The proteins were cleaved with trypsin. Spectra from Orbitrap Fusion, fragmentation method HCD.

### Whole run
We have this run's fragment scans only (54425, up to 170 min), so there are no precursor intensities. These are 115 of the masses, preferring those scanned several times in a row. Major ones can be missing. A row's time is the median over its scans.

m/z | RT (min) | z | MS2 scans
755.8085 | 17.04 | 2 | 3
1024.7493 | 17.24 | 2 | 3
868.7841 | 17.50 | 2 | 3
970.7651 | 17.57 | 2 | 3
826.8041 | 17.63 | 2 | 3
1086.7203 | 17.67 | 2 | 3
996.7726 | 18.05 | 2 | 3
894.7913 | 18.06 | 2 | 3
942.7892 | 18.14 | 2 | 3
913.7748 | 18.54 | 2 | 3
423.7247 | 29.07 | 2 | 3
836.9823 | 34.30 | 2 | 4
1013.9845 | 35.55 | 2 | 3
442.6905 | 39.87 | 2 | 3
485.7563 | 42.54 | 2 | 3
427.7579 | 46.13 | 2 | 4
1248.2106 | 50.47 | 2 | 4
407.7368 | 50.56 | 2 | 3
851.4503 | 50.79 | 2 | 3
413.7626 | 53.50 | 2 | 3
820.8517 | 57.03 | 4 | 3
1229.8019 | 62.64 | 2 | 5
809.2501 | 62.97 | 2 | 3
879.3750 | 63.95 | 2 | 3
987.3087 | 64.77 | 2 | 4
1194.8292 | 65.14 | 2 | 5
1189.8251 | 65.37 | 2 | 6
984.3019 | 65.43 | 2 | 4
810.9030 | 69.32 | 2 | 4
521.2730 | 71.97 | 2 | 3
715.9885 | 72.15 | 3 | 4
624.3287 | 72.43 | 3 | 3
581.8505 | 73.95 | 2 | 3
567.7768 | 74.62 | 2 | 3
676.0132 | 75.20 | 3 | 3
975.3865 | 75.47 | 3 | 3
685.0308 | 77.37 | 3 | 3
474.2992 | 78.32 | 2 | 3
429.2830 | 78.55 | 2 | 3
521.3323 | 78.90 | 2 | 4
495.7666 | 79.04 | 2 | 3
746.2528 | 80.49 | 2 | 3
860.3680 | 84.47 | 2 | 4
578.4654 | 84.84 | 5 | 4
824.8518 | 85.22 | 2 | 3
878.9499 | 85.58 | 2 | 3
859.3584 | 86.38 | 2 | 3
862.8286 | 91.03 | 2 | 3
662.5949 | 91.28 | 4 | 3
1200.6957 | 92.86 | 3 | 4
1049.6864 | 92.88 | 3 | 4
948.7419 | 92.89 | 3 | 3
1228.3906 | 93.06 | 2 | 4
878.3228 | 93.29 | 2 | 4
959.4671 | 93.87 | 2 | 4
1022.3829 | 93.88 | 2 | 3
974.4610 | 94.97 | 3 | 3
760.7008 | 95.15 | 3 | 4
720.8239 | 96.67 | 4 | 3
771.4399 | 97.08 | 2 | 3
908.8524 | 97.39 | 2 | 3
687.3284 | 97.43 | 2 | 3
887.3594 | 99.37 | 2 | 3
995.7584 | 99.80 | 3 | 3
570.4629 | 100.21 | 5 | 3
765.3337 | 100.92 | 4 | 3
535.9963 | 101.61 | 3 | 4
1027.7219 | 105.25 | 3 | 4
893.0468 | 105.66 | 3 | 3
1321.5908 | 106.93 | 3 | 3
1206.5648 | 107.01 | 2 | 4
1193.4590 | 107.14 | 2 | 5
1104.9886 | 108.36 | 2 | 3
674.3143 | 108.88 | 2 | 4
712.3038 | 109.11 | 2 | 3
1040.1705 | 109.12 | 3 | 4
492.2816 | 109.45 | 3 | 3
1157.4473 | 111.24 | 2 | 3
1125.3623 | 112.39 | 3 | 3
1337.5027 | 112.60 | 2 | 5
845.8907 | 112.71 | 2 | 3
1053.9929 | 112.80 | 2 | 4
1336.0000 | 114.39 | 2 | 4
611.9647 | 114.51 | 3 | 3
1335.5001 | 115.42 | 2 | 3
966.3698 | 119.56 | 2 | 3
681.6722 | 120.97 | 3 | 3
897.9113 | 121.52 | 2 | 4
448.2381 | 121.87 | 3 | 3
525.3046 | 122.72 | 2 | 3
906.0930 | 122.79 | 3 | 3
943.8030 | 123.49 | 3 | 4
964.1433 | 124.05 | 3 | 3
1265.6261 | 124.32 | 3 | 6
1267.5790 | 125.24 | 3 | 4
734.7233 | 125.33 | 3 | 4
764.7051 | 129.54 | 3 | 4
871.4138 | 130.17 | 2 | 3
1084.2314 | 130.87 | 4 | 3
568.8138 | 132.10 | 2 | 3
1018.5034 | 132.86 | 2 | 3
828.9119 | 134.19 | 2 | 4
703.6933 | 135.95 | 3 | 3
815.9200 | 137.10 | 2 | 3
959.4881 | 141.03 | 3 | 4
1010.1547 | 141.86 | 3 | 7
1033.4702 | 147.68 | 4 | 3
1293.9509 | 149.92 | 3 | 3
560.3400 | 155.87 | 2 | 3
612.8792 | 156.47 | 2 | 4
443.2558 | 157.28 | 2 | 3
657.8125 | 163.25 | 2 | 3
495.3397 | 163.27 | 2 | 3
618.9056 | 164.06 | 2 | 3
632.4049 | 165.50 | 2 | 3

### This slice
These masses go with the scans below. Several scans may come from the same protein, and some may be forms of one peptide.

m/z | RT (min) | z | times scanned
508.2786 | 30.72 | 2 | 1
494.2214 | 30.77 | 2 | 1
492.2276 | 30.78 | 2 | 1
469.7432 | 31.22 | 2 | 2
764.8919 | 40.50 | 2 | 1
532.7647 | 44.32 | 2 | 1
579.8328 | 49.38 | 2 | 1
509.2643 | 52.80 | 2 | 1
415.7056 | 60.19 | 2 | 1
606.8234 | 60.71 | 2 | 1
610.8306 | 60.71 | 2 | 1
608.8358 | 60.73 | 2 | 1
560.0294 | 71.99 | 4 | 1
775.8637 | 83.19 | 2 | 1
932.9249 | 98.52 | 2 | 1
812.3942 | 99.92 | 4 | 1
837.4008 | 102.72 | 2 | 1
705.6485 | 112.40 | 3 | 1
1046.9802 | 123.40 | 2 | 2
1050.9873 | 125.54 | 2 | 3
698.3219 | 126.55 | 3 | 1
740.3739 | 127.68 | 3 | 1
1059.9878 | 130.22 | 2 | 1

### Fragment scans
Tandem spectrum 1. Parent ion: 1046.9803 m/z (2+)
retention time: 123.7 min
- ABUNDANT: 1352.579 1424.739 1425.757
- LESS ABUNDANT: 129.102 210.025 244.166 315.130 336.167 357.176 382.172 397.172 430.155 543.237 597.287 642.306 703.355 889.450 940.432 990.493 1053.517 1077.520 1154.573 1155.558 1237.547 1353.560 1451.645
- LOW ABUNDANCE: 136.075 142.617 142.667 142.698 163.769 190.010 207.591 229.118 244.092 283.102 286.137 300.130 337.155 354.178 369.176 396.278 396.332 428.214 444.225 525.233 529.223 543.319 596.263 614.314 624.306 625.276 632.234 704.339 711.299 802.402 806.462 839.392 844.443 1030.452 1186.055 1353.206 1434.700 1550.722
Peaks accounted for: 244.166 y2 +PK, 543.319 y5 +GEL, 703.355 y6 +C[Carbamidomethyl], 802.402 y7 +V, 889.450 y8 +S, 990.493 y9 +T, 1077.520 y10 +S, 1237.547 y11 +C[Carbamidomethyl], 1352.579 y12 +D, 1451.645 y13 +V, 1550.722 y14 +V, 229.118 b2 +LD, 357.176 b3 +Q, 428.214 b4 +A, 543.237 b5 +D, 642.306 b6 +V, 129.102 y1-H2O, 525.233 b5-H2O, 624.306 b6-H2O, 625.276 b6-NH3, 839.392 b8-NH3, 614.314 a6, 286.137 int. ADV, 315.130 int. DQA, 430.155 int. DQAD
Interpretation: LDQADVVDC[Carbamidomethyl]STSVC[Carbamidomethyl]GELPK [99%]

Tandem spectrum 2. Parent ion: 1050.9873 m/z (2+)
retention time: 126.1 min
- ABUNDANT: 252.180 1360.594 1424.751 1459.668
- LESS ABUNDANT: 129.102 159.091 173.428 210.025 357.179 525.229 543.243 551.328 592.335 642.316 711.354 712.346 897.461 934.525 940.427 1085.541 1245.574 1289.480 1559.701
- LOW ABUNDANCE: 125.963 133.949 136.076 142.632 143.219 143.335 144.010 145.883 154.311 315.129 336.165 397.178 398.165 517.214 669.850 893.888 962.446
Relative to scan 1, this peptide measures about 8.01 Da heavier. Recurring here: that scan's b3, b5 and b6. Moved by the same mass: that scan's y2 to 252.180, y5 to 551.328, y6 to 711.354, y8 to 897.461, y10 to 1085.541.
Peaks accounted for: 252.180 y2 +PK[Label:13C(6)15N(2)], 551.328 y5 +GEL, 711.354 y6 +C[Carbamidomethyl], 897.461 y8 +SV, 1085.541 y10 +ST, 1245.574 y11 +C[Carbamidomethyl], 1360.594 y12 +D, 1459.668 y13 +V, 357.179 b3 +LDQ, 543.243 b5 +AD, 642.316 b6 +V, 525.229 b5-H2O, 315.129 int. DQA
Interpretation: LDQADVVDC[Carbamidomethyl]STSVC[Carbamidomethyl]GELPK[Label:13C(6)15N(2)] [99%]

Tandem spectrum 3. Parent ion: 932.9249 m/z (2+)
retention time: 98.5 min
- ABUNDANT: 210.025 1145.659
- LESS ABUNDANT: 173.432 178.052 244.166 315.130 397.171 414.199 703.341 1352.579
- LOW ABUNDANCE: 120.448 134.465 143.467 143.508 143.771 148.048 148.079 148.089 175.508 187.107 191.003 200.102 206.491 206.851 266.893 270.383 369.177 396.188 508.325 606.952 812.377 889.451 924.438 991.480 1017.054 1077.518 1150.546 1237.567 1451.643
Compared with scan 1, this peptide measures about 228.11 Da lighter. Recurring here: that scan's y2, y6, y8, y10, y11, y12 and y13. Shifted by that mass: scan 1's b4 to 200.102 (b2 here), b5 to 315.130 (b3 here), b6 to 414.199 (b4 here).
Peaks accounted for: 244.166 y2 +PK, 703.341 y6, 889.451 y8 +SV, 1077.518 y10 +ST, 1237.567 y11 +C[Carbamidomethyl], 1352.579 y12 +D, 1451.643 y13 +V, 200.102 b2 +QA, 315.130 b3 +D, 414.199 b4 +V, 396.188 b4-H2O, 397.171 b4-NH3
Interpretation: QADVVDC[Carbamidomethyl]STSVC[Carbamidomethyl]GELPK [99%]

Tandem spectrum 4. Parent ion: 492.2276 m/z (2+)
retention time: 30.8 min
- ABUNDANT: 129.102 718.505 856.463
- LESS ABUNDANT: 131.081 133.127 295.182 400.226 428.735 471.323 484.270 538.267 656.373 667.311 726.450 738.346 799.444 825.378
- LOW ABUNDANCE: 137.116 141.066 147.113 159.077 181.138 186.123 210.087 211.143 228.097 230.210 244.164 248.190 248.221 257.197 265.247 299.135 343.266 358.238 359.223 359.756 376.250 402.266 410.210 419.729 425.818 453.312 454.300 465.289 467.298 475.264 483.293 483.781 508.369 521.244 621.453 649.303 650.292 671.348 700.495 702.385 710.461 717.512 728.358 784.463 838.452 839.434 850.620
Peaks accounted for: 181.138 y1 +R[Label:13C(6)], 295.182 y2 +N, 410.210 y3 +D, 538.267 y4 +Q, 667.311 y5 +E, 738.346 y6 +A, 825.378 y7 +S, 159.077 b2 +GT, 521.244 y4-NH3, 649.303 y5-H2O, 141.066 b2-H2O, 228.097 b3-H2O, 299.135 b4-H2O, 131.081 a2
Interpretation: GTSAEQDNR[Label:13C(6)] [99%]
From: Serine/arginine repetitive matrix protein 1 (SRRM1, Q8IYB3)

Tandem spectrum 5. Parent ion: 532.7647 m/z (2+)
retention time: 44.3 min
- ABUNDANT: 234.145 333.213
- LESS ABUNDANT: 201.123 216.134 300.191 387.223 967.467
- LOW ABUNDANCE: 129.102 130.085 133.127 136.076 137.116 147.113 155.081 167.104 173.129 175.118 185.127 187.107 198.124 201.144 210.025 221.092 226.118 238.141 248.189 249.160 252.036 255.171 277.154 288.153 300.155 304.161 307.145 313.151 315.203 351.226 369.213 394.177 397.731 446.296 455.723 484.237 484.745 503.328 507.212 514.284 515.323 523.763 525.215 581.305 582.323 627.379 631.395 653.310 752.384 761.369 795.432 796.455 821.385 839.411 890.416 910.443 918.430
Peaks accounted for: 147.113 y1 +K, 307.145 y2 +C[Carbamidomethyl], 394.177 y3 +S, 525.215 y4 +M, 653.310 y5 +K, 752.384 y6 +V, 839.411 y7 +S, 910.443 y8 +A, 455.723 y8++, 967.467 y9 +G, 484.237 y9++, 155.081 b2 +PG, 226.118 b3 +A, 313.151 b4 +S, 129.102 y1-H2O, 130.085 y1-NH3, 507.212 y4-H2O, 198.124 a3, 523.763 parent-H2O++, 315.203 int. SVK
Interpretation: PGASVKMSC[Carbamidomethyl]K [99%]

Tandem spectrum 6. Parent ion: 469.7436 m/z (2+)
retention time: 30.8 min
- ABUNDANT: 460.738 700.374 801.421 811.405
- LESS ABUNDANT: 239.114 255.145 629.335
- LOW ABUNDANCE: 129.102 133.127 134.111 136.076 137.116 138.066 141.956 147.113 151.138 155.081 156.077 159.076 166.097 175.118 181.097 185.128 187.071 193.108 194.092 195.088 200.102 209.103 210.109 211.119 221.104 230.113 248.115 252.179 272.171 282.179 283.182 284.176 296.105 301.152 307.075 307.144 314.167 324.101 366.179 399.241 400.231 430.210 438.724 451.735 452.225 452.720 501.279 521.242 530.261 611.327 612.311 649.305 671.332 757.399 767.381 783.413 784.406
Peaks accounted for: 175.118 y1 +R, 272.171 y2 +P, 400.231 y3 +Q, 501.279 y4 +T, 629.335 y5 +Q, 700.374 y6 +A, 801.421 y7 +T, 239.114 b2 +HT, 255.145 y2-NH3, 611.327 y5-H2O, 612.311 y5-NH3, 783.413 y7-H2O, 221.104 b2-H2O, 521.242 b5-H2O, 649.305 b6-H2O, 211.119 a2, 460.738 parent-H2O++, 200.102 int. AQ, 230.113 int. QT, 301.152 int. TAQ
Interpretation: HTAQTQPR [99%]

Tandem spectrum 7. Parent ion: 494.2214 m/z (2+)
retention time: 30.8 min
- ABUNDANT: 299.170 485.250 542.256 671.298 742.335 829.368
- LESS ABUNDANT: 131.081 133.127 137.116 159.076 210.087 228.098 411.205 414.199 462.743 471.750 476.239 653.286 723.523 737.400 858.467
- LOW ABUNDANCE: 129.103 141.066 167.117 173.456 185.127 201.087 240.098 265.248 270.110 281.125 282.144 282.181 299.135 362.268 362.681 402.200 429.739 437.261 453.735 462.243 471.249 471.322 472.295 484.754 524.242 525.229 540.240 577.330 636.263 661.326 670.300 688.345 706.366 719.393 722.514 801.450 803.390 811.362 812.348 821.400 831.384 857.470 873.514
Compared with scan 4, this peptide measures about 3.99 Da heavier. Shared peaks include scan 4's b2. Moved by the same mass: that scan's y1 to 185.127, y2 to 299.170, y3 to 414.199, y4 to 542.256, y5 to 671.298.
Peaks accounted for: 185.127 y1 +R[Label:13C(6)15N(4)], 299.170 y2 +N, 414.199 y3 +D, 542.256 y4 +Q, 671.298 y5 +E, 742.335 y6 +A, 829.368 y7 +S, 159.076 b2 +GT, 167.117 y1-H2O, 282.144 y2-NH3, 524.242 y4-H2O, 525.229 y4-NH3, 653.286 y5-H2O, 811.362 y7-H2O, 812.348 y7-NH3, 141.066 b2-H2O, 228.098 b3-H2O, 299.135 b4-H2O, 131.081 a2, 201.087 int. AE
Interpretation: GTSAEQDNR[Label:13C(6)15N(4)] [99%]
From: Serine/arginine repetitive matrix protein 1 (SRRM1, Q8IYB3)

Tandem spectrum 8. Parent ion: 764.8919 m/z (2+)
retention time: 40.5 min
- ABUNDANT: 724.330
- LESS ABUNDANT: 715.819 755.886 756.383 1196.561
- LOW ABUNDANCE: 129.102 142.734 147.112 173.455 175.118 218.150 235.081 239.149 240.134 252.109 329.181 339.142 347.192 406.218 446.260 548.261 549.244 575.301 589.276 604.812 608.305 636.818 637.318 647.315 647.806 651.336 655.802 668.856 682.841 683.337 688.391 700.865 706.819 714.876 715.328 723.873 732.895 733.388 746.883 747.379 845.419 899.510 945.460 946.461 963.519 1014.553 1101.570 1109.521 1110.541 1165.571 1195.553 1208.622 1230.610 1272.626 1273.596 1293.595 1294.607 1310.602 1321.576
Peaks accounted for: 147.112 y1 +K, 218.150 y2 +A, 347.192 y3 +E, 446.260 y4 +V, 575.301 y5 +E, 688.391 y6 +I, 963.519 y8 +M[Oxidation]K, 608.305 y10++ +HD, 1272.626 y11 +G, 636.818 y11++, 700.865 y12++ +K, 129.102 y1-H2O, 329.181 y3-H2O, 1208.622 y11-CH4SO, 604.812 y11-CH4SO++, 239.149 b2-H2O, 240.134 b2-NH3, 548.261 b5-H2O, 549.244 b5-NH3, 1165.571 b10-NH3, 1294.607 b11-NH3, 647.315 b11-H2O++, 647.806 b11-NH3++, 682.841 b12-H2O++, 732.895 parent-CH4SO++, 755.886 parent-H2O++, 756.383 parent-NH3++, 637.318 y11++ isotope
Interpretation: QKGHDM[Oxidation]KIEVEAK [99%]

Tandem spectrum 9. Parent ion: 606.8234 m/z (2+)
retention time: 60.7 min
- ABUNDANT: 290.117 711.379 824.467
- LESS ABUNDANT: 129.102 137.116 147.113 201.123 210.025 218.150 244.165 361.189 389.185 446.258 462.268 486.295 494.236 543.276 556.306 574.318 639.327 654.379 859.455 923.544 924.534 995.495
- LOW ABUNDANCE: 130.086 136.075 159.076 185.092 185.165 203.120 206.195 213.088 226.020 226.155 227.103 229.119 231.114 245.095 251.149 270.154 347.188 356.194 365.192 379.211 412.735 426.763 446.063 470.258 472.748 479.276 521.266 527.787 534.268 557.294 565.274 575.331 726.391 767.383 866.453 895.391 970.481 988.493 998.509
Peaks accounted for: 147.113 y1 +K, 218.150 y2 +A, 347.188 y3 +E, 446.258 y4 +V, 574.318 y5 +Q, 711.379 y6 +H, 356.194 y6++, 824.467 y7 +I, 412.735 y7++, 462.268 y8++ +V, 527.787 y9++ +M, 556.306 y10++ +G, 159.076 b2 +TG, 290.117 b3 +M, 389.185 b4 +V, 639.327 b6 +IH, 767.383 b7 +Q, 866.453 b8 +V, 995.495 b9 +E, 129.102 y1-H2O, 130.086 y1-NH3, 201.123 y2-NH3, 557.294 y5-NH3, 361.189 a4, 203.120 int. MV-CO, 229.119 int. VE, 231.114 int. MV, 251.149 int. IH, 365.192 int. HQV, 379.211 int. IHQ, 494.236 int. HQVE
Interpretation: TGMVIHQVEAK [99%]
From: Spindlin-1 (SPIN1, Q9Y657) (or a close relative)

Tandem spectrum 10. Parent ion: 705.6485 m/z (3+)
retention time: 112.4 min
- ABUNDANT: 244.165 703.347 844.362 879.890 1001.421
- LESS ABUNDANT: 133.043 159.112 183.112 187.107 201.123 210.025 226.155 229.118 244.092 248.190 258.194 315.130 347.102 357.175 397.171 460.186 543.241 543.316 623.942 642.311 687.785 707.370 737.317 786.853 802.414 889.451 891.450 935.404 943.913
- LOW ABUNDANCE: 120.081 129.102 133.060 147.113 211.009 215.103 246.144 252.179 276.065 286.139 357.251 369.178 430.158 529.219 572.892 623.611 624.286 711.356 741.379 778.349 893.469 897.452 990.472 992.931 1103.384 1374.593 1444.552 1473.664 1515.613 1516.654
Compared with scan 1, this peptide measures about 21.98 Da heavier. Shared peaks include scan 1's b3, b5, b6, y2, y5, y6, y7 and y8.
Peaks accounted for: 147.113 y1 +K, 244.165 y2 +P, 357.251 y3 +L, 543.316 y5 +GE, 703.347 y6 +C[Carbamidomethyl], 802.414 y7 +V, 889.451 y8 +S, 687.785 y12++, 737.317 y13++ +V, 786.853 y14++ +V, 844.362 y15++ +D, 879.890 y16++ +A, 943.913 y17++ +Q, 1001.421 y18++ +D, 229.118 b2 +LD, 357.175 b3 +Q, 543.241 b5 +AD, 642.311 b6 +V, 741.379 b7 +V, 129.102 y1-H2O, 226.155 y2-H2O, 778.349 y14-NH3++, 935.404 y17-NH3++, 992.931 y18-NH3++, 624.286 b6-H2O, 201.123 a2, 159.112 int. SV-CO, 187.107 int. SV, 215.103 int. DV, 244.092 int. DQ, 286.139 int. ADV, 315.130 int. DQA, 347.102 int. C[Carbamidomethyl]GE, 430.158 int. DQAD, 460.186 int. C[Carbamidomethyl]GEL, 133.043 C(cam) immonium
Interpretation: LDQADVVDC[Carbamidomethyl]STSVC[Carbamidomethyl]GELPK with a sodium ion in place of a proton (+21.982 Da) (unlocalised) [90%]

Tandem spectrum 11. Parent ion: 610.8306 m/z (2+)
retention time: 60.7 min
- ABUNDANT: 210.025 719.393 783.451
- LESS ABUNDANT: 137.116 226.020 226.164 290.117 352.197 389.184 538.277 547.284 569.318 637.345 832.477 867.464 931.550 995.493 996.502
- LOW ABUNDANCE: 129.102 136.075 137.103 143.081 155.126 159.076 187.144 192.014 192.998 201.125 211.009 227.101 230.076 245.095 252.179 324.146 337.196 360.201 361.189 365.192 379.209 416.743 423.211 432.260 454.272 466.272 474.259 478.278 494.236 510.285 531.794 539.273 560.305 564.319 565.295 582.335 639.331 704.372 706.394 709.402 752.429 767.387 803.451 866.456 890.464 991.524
Relative to scan 9, the neutral mass is about 8.01 Da heavier. The peaks in common include that scan's b2, b3, b4, b6, b7, b8 and b9. Shifted by that mass: scan 9's y1 to 155.126, y2 to 226.164, y4 to 454.272, y5 to 582.335, y6 to 719.393.
Peaks accounted for: 155.126 y1 +K[Label:13C(6)15N(2)], 226.164 y2 +A, 454.272 y4 +VE, 582.335 y5 +Q, 719.393 y6 +H, 360.201 y6++, 832.477 y7 +I, 416.743 y7++, 931.550 y8 +V, 466.272 y8++, 531.794 y9++ +M, 560.305 y10++ +G, 159.076 b2 +TG, 290.117 b3 +M, 389.184 b4 +V, 639.331 b6 +IH, 767.387 b7 +Q, 866.456 b8 +V, 995.493 b9 +E, 137.116 y1-H2O, 337.196 y3-H2O, 564.319 y5-H2O, 361.189 a4, 365.192 int. HQV, 379.209 int. IHQ, 478.278 int. VIHQ, 494.236 int. HQVE, 996.502 b9 isotope
Interpretation: TGMVIHQVEAK[Label:13C(6)15N(2)] [99%]
From: Spindlin-1 (SPIN1, Q9Y657) (or a close relative)

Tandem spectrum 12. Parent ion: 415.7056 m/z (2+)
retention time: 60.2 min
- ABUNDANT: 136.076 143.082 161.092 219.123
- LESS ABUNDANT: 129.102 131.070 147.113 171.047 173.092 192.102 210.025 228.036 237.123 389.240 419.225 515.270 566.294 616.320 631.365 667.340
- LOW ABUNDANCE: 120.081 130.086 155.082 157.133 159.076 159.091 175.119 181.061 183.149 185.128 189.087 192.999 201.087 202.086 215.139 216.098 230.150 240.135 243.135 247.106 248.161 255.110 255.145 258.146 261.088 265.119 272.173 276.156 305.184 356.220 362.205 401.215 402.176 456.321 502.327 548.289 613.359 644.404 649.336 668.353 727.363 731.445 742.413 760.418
Peaks accounted for: 147.113 y1 +K, 248.161 y2 +T, 305.184 y3 +G, 362.205 y4 +G, 419.225 y5 +G, 566.294 y6 +F, 667.340 y7 +T, 265.119 b2 +YT, 129.102 y1-H2O, 130.086 y1-NH3, 230.150 y2-H2O, 173.092 y4-NH3++, 401.215 y5-H2O, 548.289 y6-H2O, 649.336 y7-H2O, 247.106 b2-H2O, 237.123 a2, 216.098 int. GGT, 120.081 F immonium, 136.076 Y immonium
Interpretation: YTFGGGTK [99%]

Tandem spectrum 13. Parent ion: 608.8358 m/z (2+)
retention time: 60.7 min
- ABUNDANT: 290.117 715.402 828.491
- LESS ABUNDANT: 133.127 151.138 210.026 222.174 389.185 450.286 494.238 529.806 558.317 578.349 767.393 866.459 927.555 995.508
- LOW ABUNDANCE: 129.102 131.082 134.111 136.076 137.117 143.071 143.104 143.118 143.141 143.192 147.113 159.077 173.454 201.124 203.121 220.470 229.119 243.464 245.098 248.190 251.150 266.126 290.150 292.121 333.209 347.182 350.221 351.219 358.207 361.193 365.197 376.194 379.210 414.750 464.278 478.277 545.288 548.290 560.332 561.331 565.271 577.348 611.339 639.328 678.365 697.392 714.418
Relative to scan 9, this peptide measures about 4.02 Da heavier. Shared peaks include scan 9's b2, b3, b4, b6, b7, b8 and b9. Moved by the same mass: that scan's y1 to 151.138, y2 to 222.174, y3 to 351.219, y4 to 450.286, y5 to 578.349.
Peaks accounted for: 151.138 y1 +K[Label:2H(4)], 222.174 y2 +A, 351.219 y3 +E, 450.286 y4 +V, 578.349 y5 +Q, 715.402 y6 +H, 358.207 y6++, 828.491 y7 +I, 414.750 y7++, 927.555 y8 +V, 464.278 y8++, 529.806 y9++ +M, 558.317 y10++ +G, 159.077 b2 +TG, 290.117 b3 +M, 389.185 b4 +V, 639.328 b6 +IH, 767.393 b7 +Q, 866.459 b8 +V, 995.508 b9 +E, 133.127 y1-H2O, 134.111 y1-NH3, 333.209 y3-H2O, 560.332 y5-H2O, 697.392 y6-H2O, 131.082 a2, 361.193 a4, 611.339 a6, 201.124 int. VE-CO, 229.119 int. VE, 251.150 int. IH, 266.126 int. HQ, 350.221 int. VIH, 365.197 int. HQV, 379.210 int. IHQ, 478.277 int. VIHQ, 494.238 int. HQVE
Interpretation: TGMVIHQVEAK[Label:2H(4)] [99%]
From: Spindlin-1 (SPIN1, Q9Y657) (or a close relative)

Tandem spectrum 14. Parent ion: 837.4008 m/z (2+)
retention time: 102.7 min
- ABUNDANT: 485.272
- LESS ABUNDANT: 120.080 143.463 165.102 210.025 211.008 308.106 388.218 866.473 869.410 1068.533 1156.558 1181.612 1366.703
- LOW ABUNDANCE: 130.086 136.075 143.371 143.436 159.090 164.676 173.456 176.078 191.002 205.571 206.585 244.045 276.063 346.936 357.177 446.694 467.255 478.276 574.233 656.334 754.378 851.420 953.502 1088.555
Peaks accounted for: 388.218 y4, 485.272 y5 +P, 656.334 y7 +GN, 866.473 y9 +PL, 953.502 y10 +S, 1068.533 y11 +D, 1181.612 y12 +L, 1366.703 y14 +GQ, 308.106 b2 +FC[Carbamidomethyl], 130.086 y1-NH3, 467.255 y5-H2O, 357.177 int. QLD, 120.080 F immonium
Interpretation: FC[Carbamidomethyl]GQLDSPLGNPPGSK [99%]

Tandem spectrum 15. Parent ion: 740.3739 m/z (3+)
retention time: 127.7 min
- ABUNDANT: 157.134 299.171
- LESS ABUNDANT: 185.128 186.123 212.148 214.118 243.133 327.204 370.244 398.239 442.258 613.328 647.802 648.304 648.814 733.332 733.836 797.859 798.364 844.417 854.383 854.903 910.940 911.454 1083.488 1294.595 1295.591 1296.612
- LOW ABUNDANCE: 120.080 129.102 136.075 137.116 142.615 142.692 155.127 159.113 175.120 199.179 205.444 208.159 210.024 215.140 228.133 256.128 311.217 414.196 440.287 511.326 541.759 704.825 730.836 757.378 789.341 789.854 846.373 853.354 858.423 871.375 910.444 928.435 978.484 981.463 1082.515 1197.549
Peaks accounted for: 155.127 y1 +K[Label:13C(6)15N(2)], 212.148 y2 +G, 311.217 y3 +V, 442.258 y4 +M, 757.378 y6 +WE, 844.417 y7 +S, 981.463 y8 +H, 1082.515 y9 +T, 541.759 y9++, 1197.549 y10 +D, 1294.595 y11 +P, 647.802 y11++, 704.825 y12++ +N, 733.332 y13++ +G, 797.859 y14++ +E, 910.940 y16++ +LL, 185.128 b2 +AI, 137.116 y1-H2O, 414.196 y7-NH3++, 789.341 y14-NH3++, 157.134 a2, 648.304 y11++ isotope, 733.836 y13++ isotope, 798.364 y14++ isotope, 1295.591 y11 isotope
Interpretation: AIDVLLEGNPDTHSWEMVGK[Label:13C(6)15N(2)] [90%]

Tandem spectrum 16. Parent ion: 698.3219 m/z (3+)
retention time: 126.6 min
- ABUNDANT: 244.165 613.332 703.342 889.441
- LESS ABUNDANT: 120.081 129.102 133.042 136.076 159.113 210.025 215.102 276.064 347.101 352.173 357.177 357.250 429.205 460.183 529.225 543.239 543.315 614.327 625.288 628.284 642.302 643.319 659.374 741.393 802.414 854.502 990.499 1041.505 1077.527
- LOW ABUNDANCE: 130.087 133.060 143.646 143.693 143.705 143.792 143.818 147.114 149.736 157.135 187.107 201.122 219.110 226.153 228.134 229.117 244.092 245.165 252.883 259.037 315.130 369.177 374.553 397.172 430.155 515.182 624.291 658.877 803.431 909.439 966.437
The same neutral mass as scan 1, in a different charge state, but 3 min later. The peaks in common include that scan's b6, y2, y5, y6, y7, y8, y9 and y10.
Peaks accounted for: 147.114 y1 +K, 244.165 y2 +P, 357.250 y3 +L, 543.315 y5 +GE, 703.342 y6 +C[Carbamidomethyl], 352.173 y6++, 802.414 y7 +V, 889.441 y8 +S, 990.499 y9 +T, 1077.527 y10 +S, 229.117 b2 +LD, 357.177 b3 +Q, 543.239 b5 +AD, 642.302 b6 +V, 129.102 y1-H2O, 130.087 y1-NH3, 226.153 y2-H2O, 624.291 b6-H2O, 625.288 b6-NH3, 201.122 a2, 159.113 int. SV-CO, 187.107 int. SV, 215.102 int. DV, 244.092 int. DQ, 276.064 int. DC[Carbamidomethyl], 315.130 int. DQA, 347.101 int. C[Carbamidomethyl]GE, 430.155 int. DQAD, 460.183 int. C[Carbamidomethyl]GEL, 133.042 C(cam) immonium
Interpretation: LDQADVVDC[Carbamidomethyl]STSVC[Carbamidomethyl]GELPK [99%]

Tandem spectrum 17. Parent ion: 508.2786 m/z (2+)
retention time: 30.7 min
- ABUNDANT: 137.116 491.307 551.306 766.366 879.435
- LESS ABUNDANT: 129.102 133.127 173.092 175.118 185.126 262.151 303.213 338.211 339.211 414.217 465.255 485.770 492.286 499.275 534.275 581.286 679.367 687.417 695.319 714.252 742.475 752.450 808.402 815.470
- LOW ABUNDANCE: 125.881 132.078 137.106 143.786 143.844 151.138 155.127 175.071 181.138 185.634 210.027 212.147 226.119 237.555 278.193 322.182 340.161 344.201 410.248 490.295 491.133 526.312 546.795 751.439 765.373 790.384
Peaks accounted for: 155.127 y1 +K[Label:13C(6)15N(2)], 212.147 y2 +G, 551.306 y5 +PNQ, 679.367 y7 +GA, 808.402 y8 +E, 879.435 y9 +A, 465.255 b5, 137.116 y1-H2O, 534.275 y5-NH3, 790.384 y8-H2O, 499.275 parent-H2O++, 226.119 int. GAP, 340.161 int. PNQ
Interpretation: K[Label:13C(6)15N(2)]AEGAPNQGK[Label:13C(6)15N(2)] [99%]

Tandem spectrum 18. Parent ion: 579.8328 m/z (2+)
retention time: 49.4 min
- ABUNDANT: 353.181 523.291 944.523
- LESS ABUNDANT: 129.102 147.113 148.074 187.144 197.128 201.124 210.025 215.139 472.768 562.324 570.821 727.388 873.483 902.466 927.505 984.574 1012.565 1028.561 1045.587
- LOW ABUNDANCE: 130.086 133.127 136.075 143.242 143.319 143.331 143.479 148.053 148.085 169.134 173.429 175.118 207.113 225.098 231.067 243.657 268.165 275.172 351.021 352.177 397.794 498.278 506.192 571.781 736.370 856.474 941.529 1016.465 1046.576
Peaks accounted for: 147.113 y1 +K, 275.172 y3 +GA, 873.483 y8, 944.523 y9 +A, 472.768 y9++, 1045.587 y10 +T, 523.291 y10++, 215.139 b2 +LT, 941.529 b9, 1012.565 b10 +A, 129.102 y1-H2O, 130.086 y1-NH3, 201.124 y2-NH3, 856.474 y8-NH3, 927.505 y9-NH3, 1028.561 y10-NH3, 197.128 b2-H2O, 268.165 b3-H2O, 187.144 a2, 570.821 parent-H2O++
Interpretation: LTASLRQNGAK [99%]

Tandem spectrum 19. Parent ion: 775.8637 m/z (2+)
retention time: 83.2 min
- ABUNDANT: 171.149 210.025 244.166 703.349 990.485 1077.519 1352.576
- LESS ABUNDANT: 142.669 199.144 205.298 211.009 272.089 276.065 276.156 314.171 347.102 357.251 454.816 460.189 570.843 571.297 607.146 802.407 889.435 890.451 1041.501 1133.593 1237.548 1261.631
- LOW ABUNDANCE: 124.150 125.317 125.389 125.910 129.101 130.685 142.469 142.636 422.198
Against scan 3, the neutral mass is about 314.12 Da lighter. Recurring here: scan 3's y2, y6, y8, y10, y11 and y12.
Peaks accounted for: 244.166 y2 +PK, 357.251 y3 +L, 703.349 y6 +C[Carbamidomethyl]GE, 802.407 y7 +V, 889.435 y8 +S, 990.485 y9 +T, 1077.519 y10 +S, 1237.548 y11 +C[Carbamidomethyl], 1352.576 y12 +D, 199.144 b2 +VV, 314.171 b3 +D, 129.101 y1-H2O, 171.149 a2, 276.065 int. DC[Carbamidomethyl], 347.102 int. C[Carbamidomethyl]GE
Interpretation: VVDC[Carbamidomethyl]STSVC[Carbamidomethyl]GELPK [99%]

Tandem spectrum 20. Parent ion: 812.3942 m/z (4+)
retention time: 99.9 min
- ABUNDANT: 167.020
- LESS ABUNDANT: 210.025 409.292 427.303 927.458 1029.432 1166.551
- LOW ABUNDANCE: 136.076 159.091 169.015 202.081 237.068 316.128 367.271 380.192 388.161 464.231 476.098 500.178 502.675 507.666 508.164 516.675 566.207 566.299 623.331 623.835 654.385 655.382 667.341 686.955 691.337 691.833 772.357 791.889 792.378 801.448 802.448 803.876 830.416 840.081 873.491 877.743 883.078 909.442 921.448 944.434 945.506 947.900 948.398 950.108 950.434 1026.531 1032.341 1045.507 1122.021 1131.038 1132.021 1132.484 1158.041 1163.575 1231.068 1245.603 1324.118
Peaks accounted for: 566.299 y6, 667.341 y7 +T, 830.416 y8 +Y, 927.458 y9 +P, 464.231 y9++, 1231.068 y22++, 909.442 y9-H2O, 136.076 Y immonium
Interpretation: ISRVEAEDVGVYYC[Carbamidomethyl]AHNLELPYTFGGGTK via the M+1 peak [60%]

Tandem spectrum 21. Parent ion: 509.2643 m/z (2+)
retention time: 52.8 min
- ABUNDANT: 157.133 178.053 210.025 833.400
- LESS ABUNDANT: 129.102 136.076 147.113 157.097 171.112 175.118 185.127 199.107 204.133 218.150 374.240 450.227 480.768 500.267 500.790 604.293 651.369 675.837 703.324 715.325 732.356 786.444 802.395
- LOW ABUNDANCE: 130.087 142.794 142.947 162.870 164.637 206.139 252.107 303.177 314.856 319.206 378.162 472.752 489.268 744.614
Peaks accounted for: 147.113 y1 +K, 218.150 y2 +A, 374.240 y4 +GV, 489.268 y5 +D, 604.293 y6 +D, 732.356 y7 +Q, 833.400 y8 +T, 185.127 b2 +AL, 129.102 y1-H2O, 130.087 y1-NH3, 715.325 y7-NH3, 157.133 a2
Interpretation: ALTQDDGVAK [99%]

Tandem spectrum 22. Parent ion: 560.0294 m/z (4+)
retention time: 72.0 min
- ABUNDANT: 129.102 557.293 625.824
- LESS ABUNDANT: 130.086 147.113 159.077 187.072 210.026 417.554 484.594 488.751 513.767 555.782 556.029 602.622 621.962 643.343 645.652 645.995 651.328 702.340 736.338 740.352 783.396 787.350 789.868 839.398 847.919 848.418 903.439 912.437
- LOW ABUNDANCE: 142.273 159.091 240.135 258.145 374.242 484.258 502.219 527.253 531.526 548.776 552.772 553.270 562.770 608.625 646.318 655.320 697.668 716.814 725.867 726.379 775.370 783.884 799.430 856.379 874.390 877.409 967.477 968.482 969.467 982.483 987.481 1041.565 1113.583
Peaks accounted for: 147.113 y1 +K, 374.242 y3 +VQ, 643.343 y6 +PGD, 799.430 y7 +R, 1113.583 y9 +WQ, 557.293 y9++, 625.824 y10++ +H, 417.554 y10+++, 484.258 y12+++ +SL, 783.396 y13++ +D, 847.919 y14++ +E, 912.437 y15++ +E, 608.625 y15+++, 651.328 y16+++ +K, 187.072 b2 +DA, 787.350 b7, 874.390 b8 +S, 987.481 b9 +L, 562.770 b10++ +H, 621.962 b16+++, 697.668 b18+++ +VQ, 129.102 y1-H2O, 130.086 y1-NH3, 548.776 y9-NH3++, 839.398 y14-NH3++, 903.439 y15-H2O++, 967.477 y16-H2O++, 856.379 b8-H2O, 969.467 b9-H2O, 159.077 a2, 258.145 a3, 555.782 parent-NH3++++, 502.219 int. KEED, 159.091 W immonium, 484.594 y12+++ isotope, 556.029 parent-NH3++++ isotope, 848.418 y14++ isotope
Interpretation: DAVKEEDSLHWQRPGDVQK [99%]

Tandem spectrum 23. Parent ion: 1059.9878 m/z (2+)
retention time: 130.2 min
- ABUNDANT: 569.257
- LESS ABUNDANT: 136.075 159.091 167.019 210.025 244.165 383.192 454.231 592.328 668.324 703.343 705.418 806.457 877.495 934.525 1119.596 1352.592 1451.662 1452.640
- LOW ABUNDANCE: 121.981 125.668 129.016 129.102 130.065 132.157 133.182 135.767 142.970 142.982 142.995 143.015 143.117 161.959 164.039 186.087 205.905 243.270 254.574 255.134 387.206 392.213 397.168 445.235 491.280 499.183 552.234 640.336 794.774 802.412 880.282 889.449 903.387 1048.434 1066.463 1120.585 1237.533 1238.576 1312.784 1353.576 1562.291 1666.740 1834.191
Against scan 1, the neutral mass is about 26.02 Da heavier. The peaks in common include that scan's y2, y6, y7, y8, y12 and y13. Moved by the same mass: scan 1's b2 to 255.134, b3 to 383.192, b4 to 454.231, b5 to 569.257, b6 to 668.324.
Peaks accounted for: 244.165 y2 +PK, 703.343 y6, 802.412 y7 +V, 889.449 y8 +S, 1352.592 y12, 1451.662 y13 +V, 255.134 b2 +[Delta:H(2)C(2)]-LD, 383.192 b3 +Q, 454.231 b4 +A, 569.257 b5 +D, 668.324 b6 +V, 129.102 y1-H2O, 552.234 b5-NH3
Interpretation: [Delta:H(2)C(2)]-LDQADVVDC[Carbamidomethyl]STSVC[Carbamidomethyl]GELPK [85%]

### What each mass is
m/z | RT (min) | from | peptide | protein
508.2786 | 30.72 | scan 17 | K[Label:13C(6)15N(2)]AEGAPNQGK[Label:13C(6)15N(2)] | -
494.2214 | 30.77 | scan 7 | GTSAEQDNR[Label:13C(6)15N(4)] | SRRM1
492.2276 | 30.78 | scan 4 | GTSAEQDNR[Label:13C(6)] | SRRM1
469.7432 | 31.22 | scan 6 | HTAQTQPR | -
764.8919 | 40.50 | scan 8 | QKGHDM[Oxidation]KIEVEAK | -
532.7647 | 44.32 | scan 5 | PGASVKMSC[Carbamidomethyl]K | -
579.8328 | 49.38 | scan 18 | LTASLRQNGAK | -
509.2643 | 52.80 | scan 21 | ALTQDDGVAK | -
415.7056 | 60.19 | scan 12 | YTFGGGTK | -
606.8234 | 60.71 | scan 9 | TGMVIHQVEAK | SPIN1 (or a close relative)
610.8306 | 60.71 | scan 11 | TGMVIHQVEAK[Label:13C(6)15N(2)] | SPIN1 (or a close relative)
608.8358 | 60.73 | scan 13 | TGMVIHQVEAK[Label:2H(4)] | SPIN1 (or a close relative)
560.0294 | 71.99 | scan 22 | DAVKEEDSLHWQRPGDVQK | -
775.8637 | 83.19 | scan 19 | VVDC[Carbamidomethyl]STSVC[Carbamidomethyl]GELPK | -
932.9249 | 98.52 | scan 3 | QADVVDC[Carbamidomethyl]STSVC[Carbamidomethyl]GELPK | -
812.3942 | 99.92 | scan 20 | ISRVEAEDVGVYYC[Carbamidomethyl]AHNLELPYTFGGGTK via the M+1 peak (uncertain) | -
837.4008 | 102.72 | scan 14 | FC[Carbamidomethyl]GQLDSPLGNPPGSK | -
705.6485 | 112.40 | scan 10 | LDQADVVDC[Carbamidomethyl]STSVC[Carbamidomethyl]GELPK with a sodium ion in place of a proton (+21.982 Da); the site is not settled | -
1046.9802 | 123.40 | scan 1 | LDQADVVDC[Carbamidomethyl]STSVC[Carbamidomethyl]GELPK | -
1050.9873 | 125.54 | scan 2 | LDQADVVDC[Carbamidomethyl]STSVC[Carbamidomethyl]GELPK[Label:13C(6)15N(2)] | -
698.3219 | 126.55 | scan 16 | LDQADVVDC[Carbamidomethyl]STSVC[Carbamidomethyl]GELPK | -
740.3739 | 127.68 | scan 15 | AIDVLLEGNPDTHSWEMVGK[Label:13C(6)15N(2)] | -
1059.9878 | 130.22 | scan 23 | [Delta:H(2)C(2)]-LDQADVVDC[Carbamidomethyl]STSVC[Carbamidomethyl]GELPK | -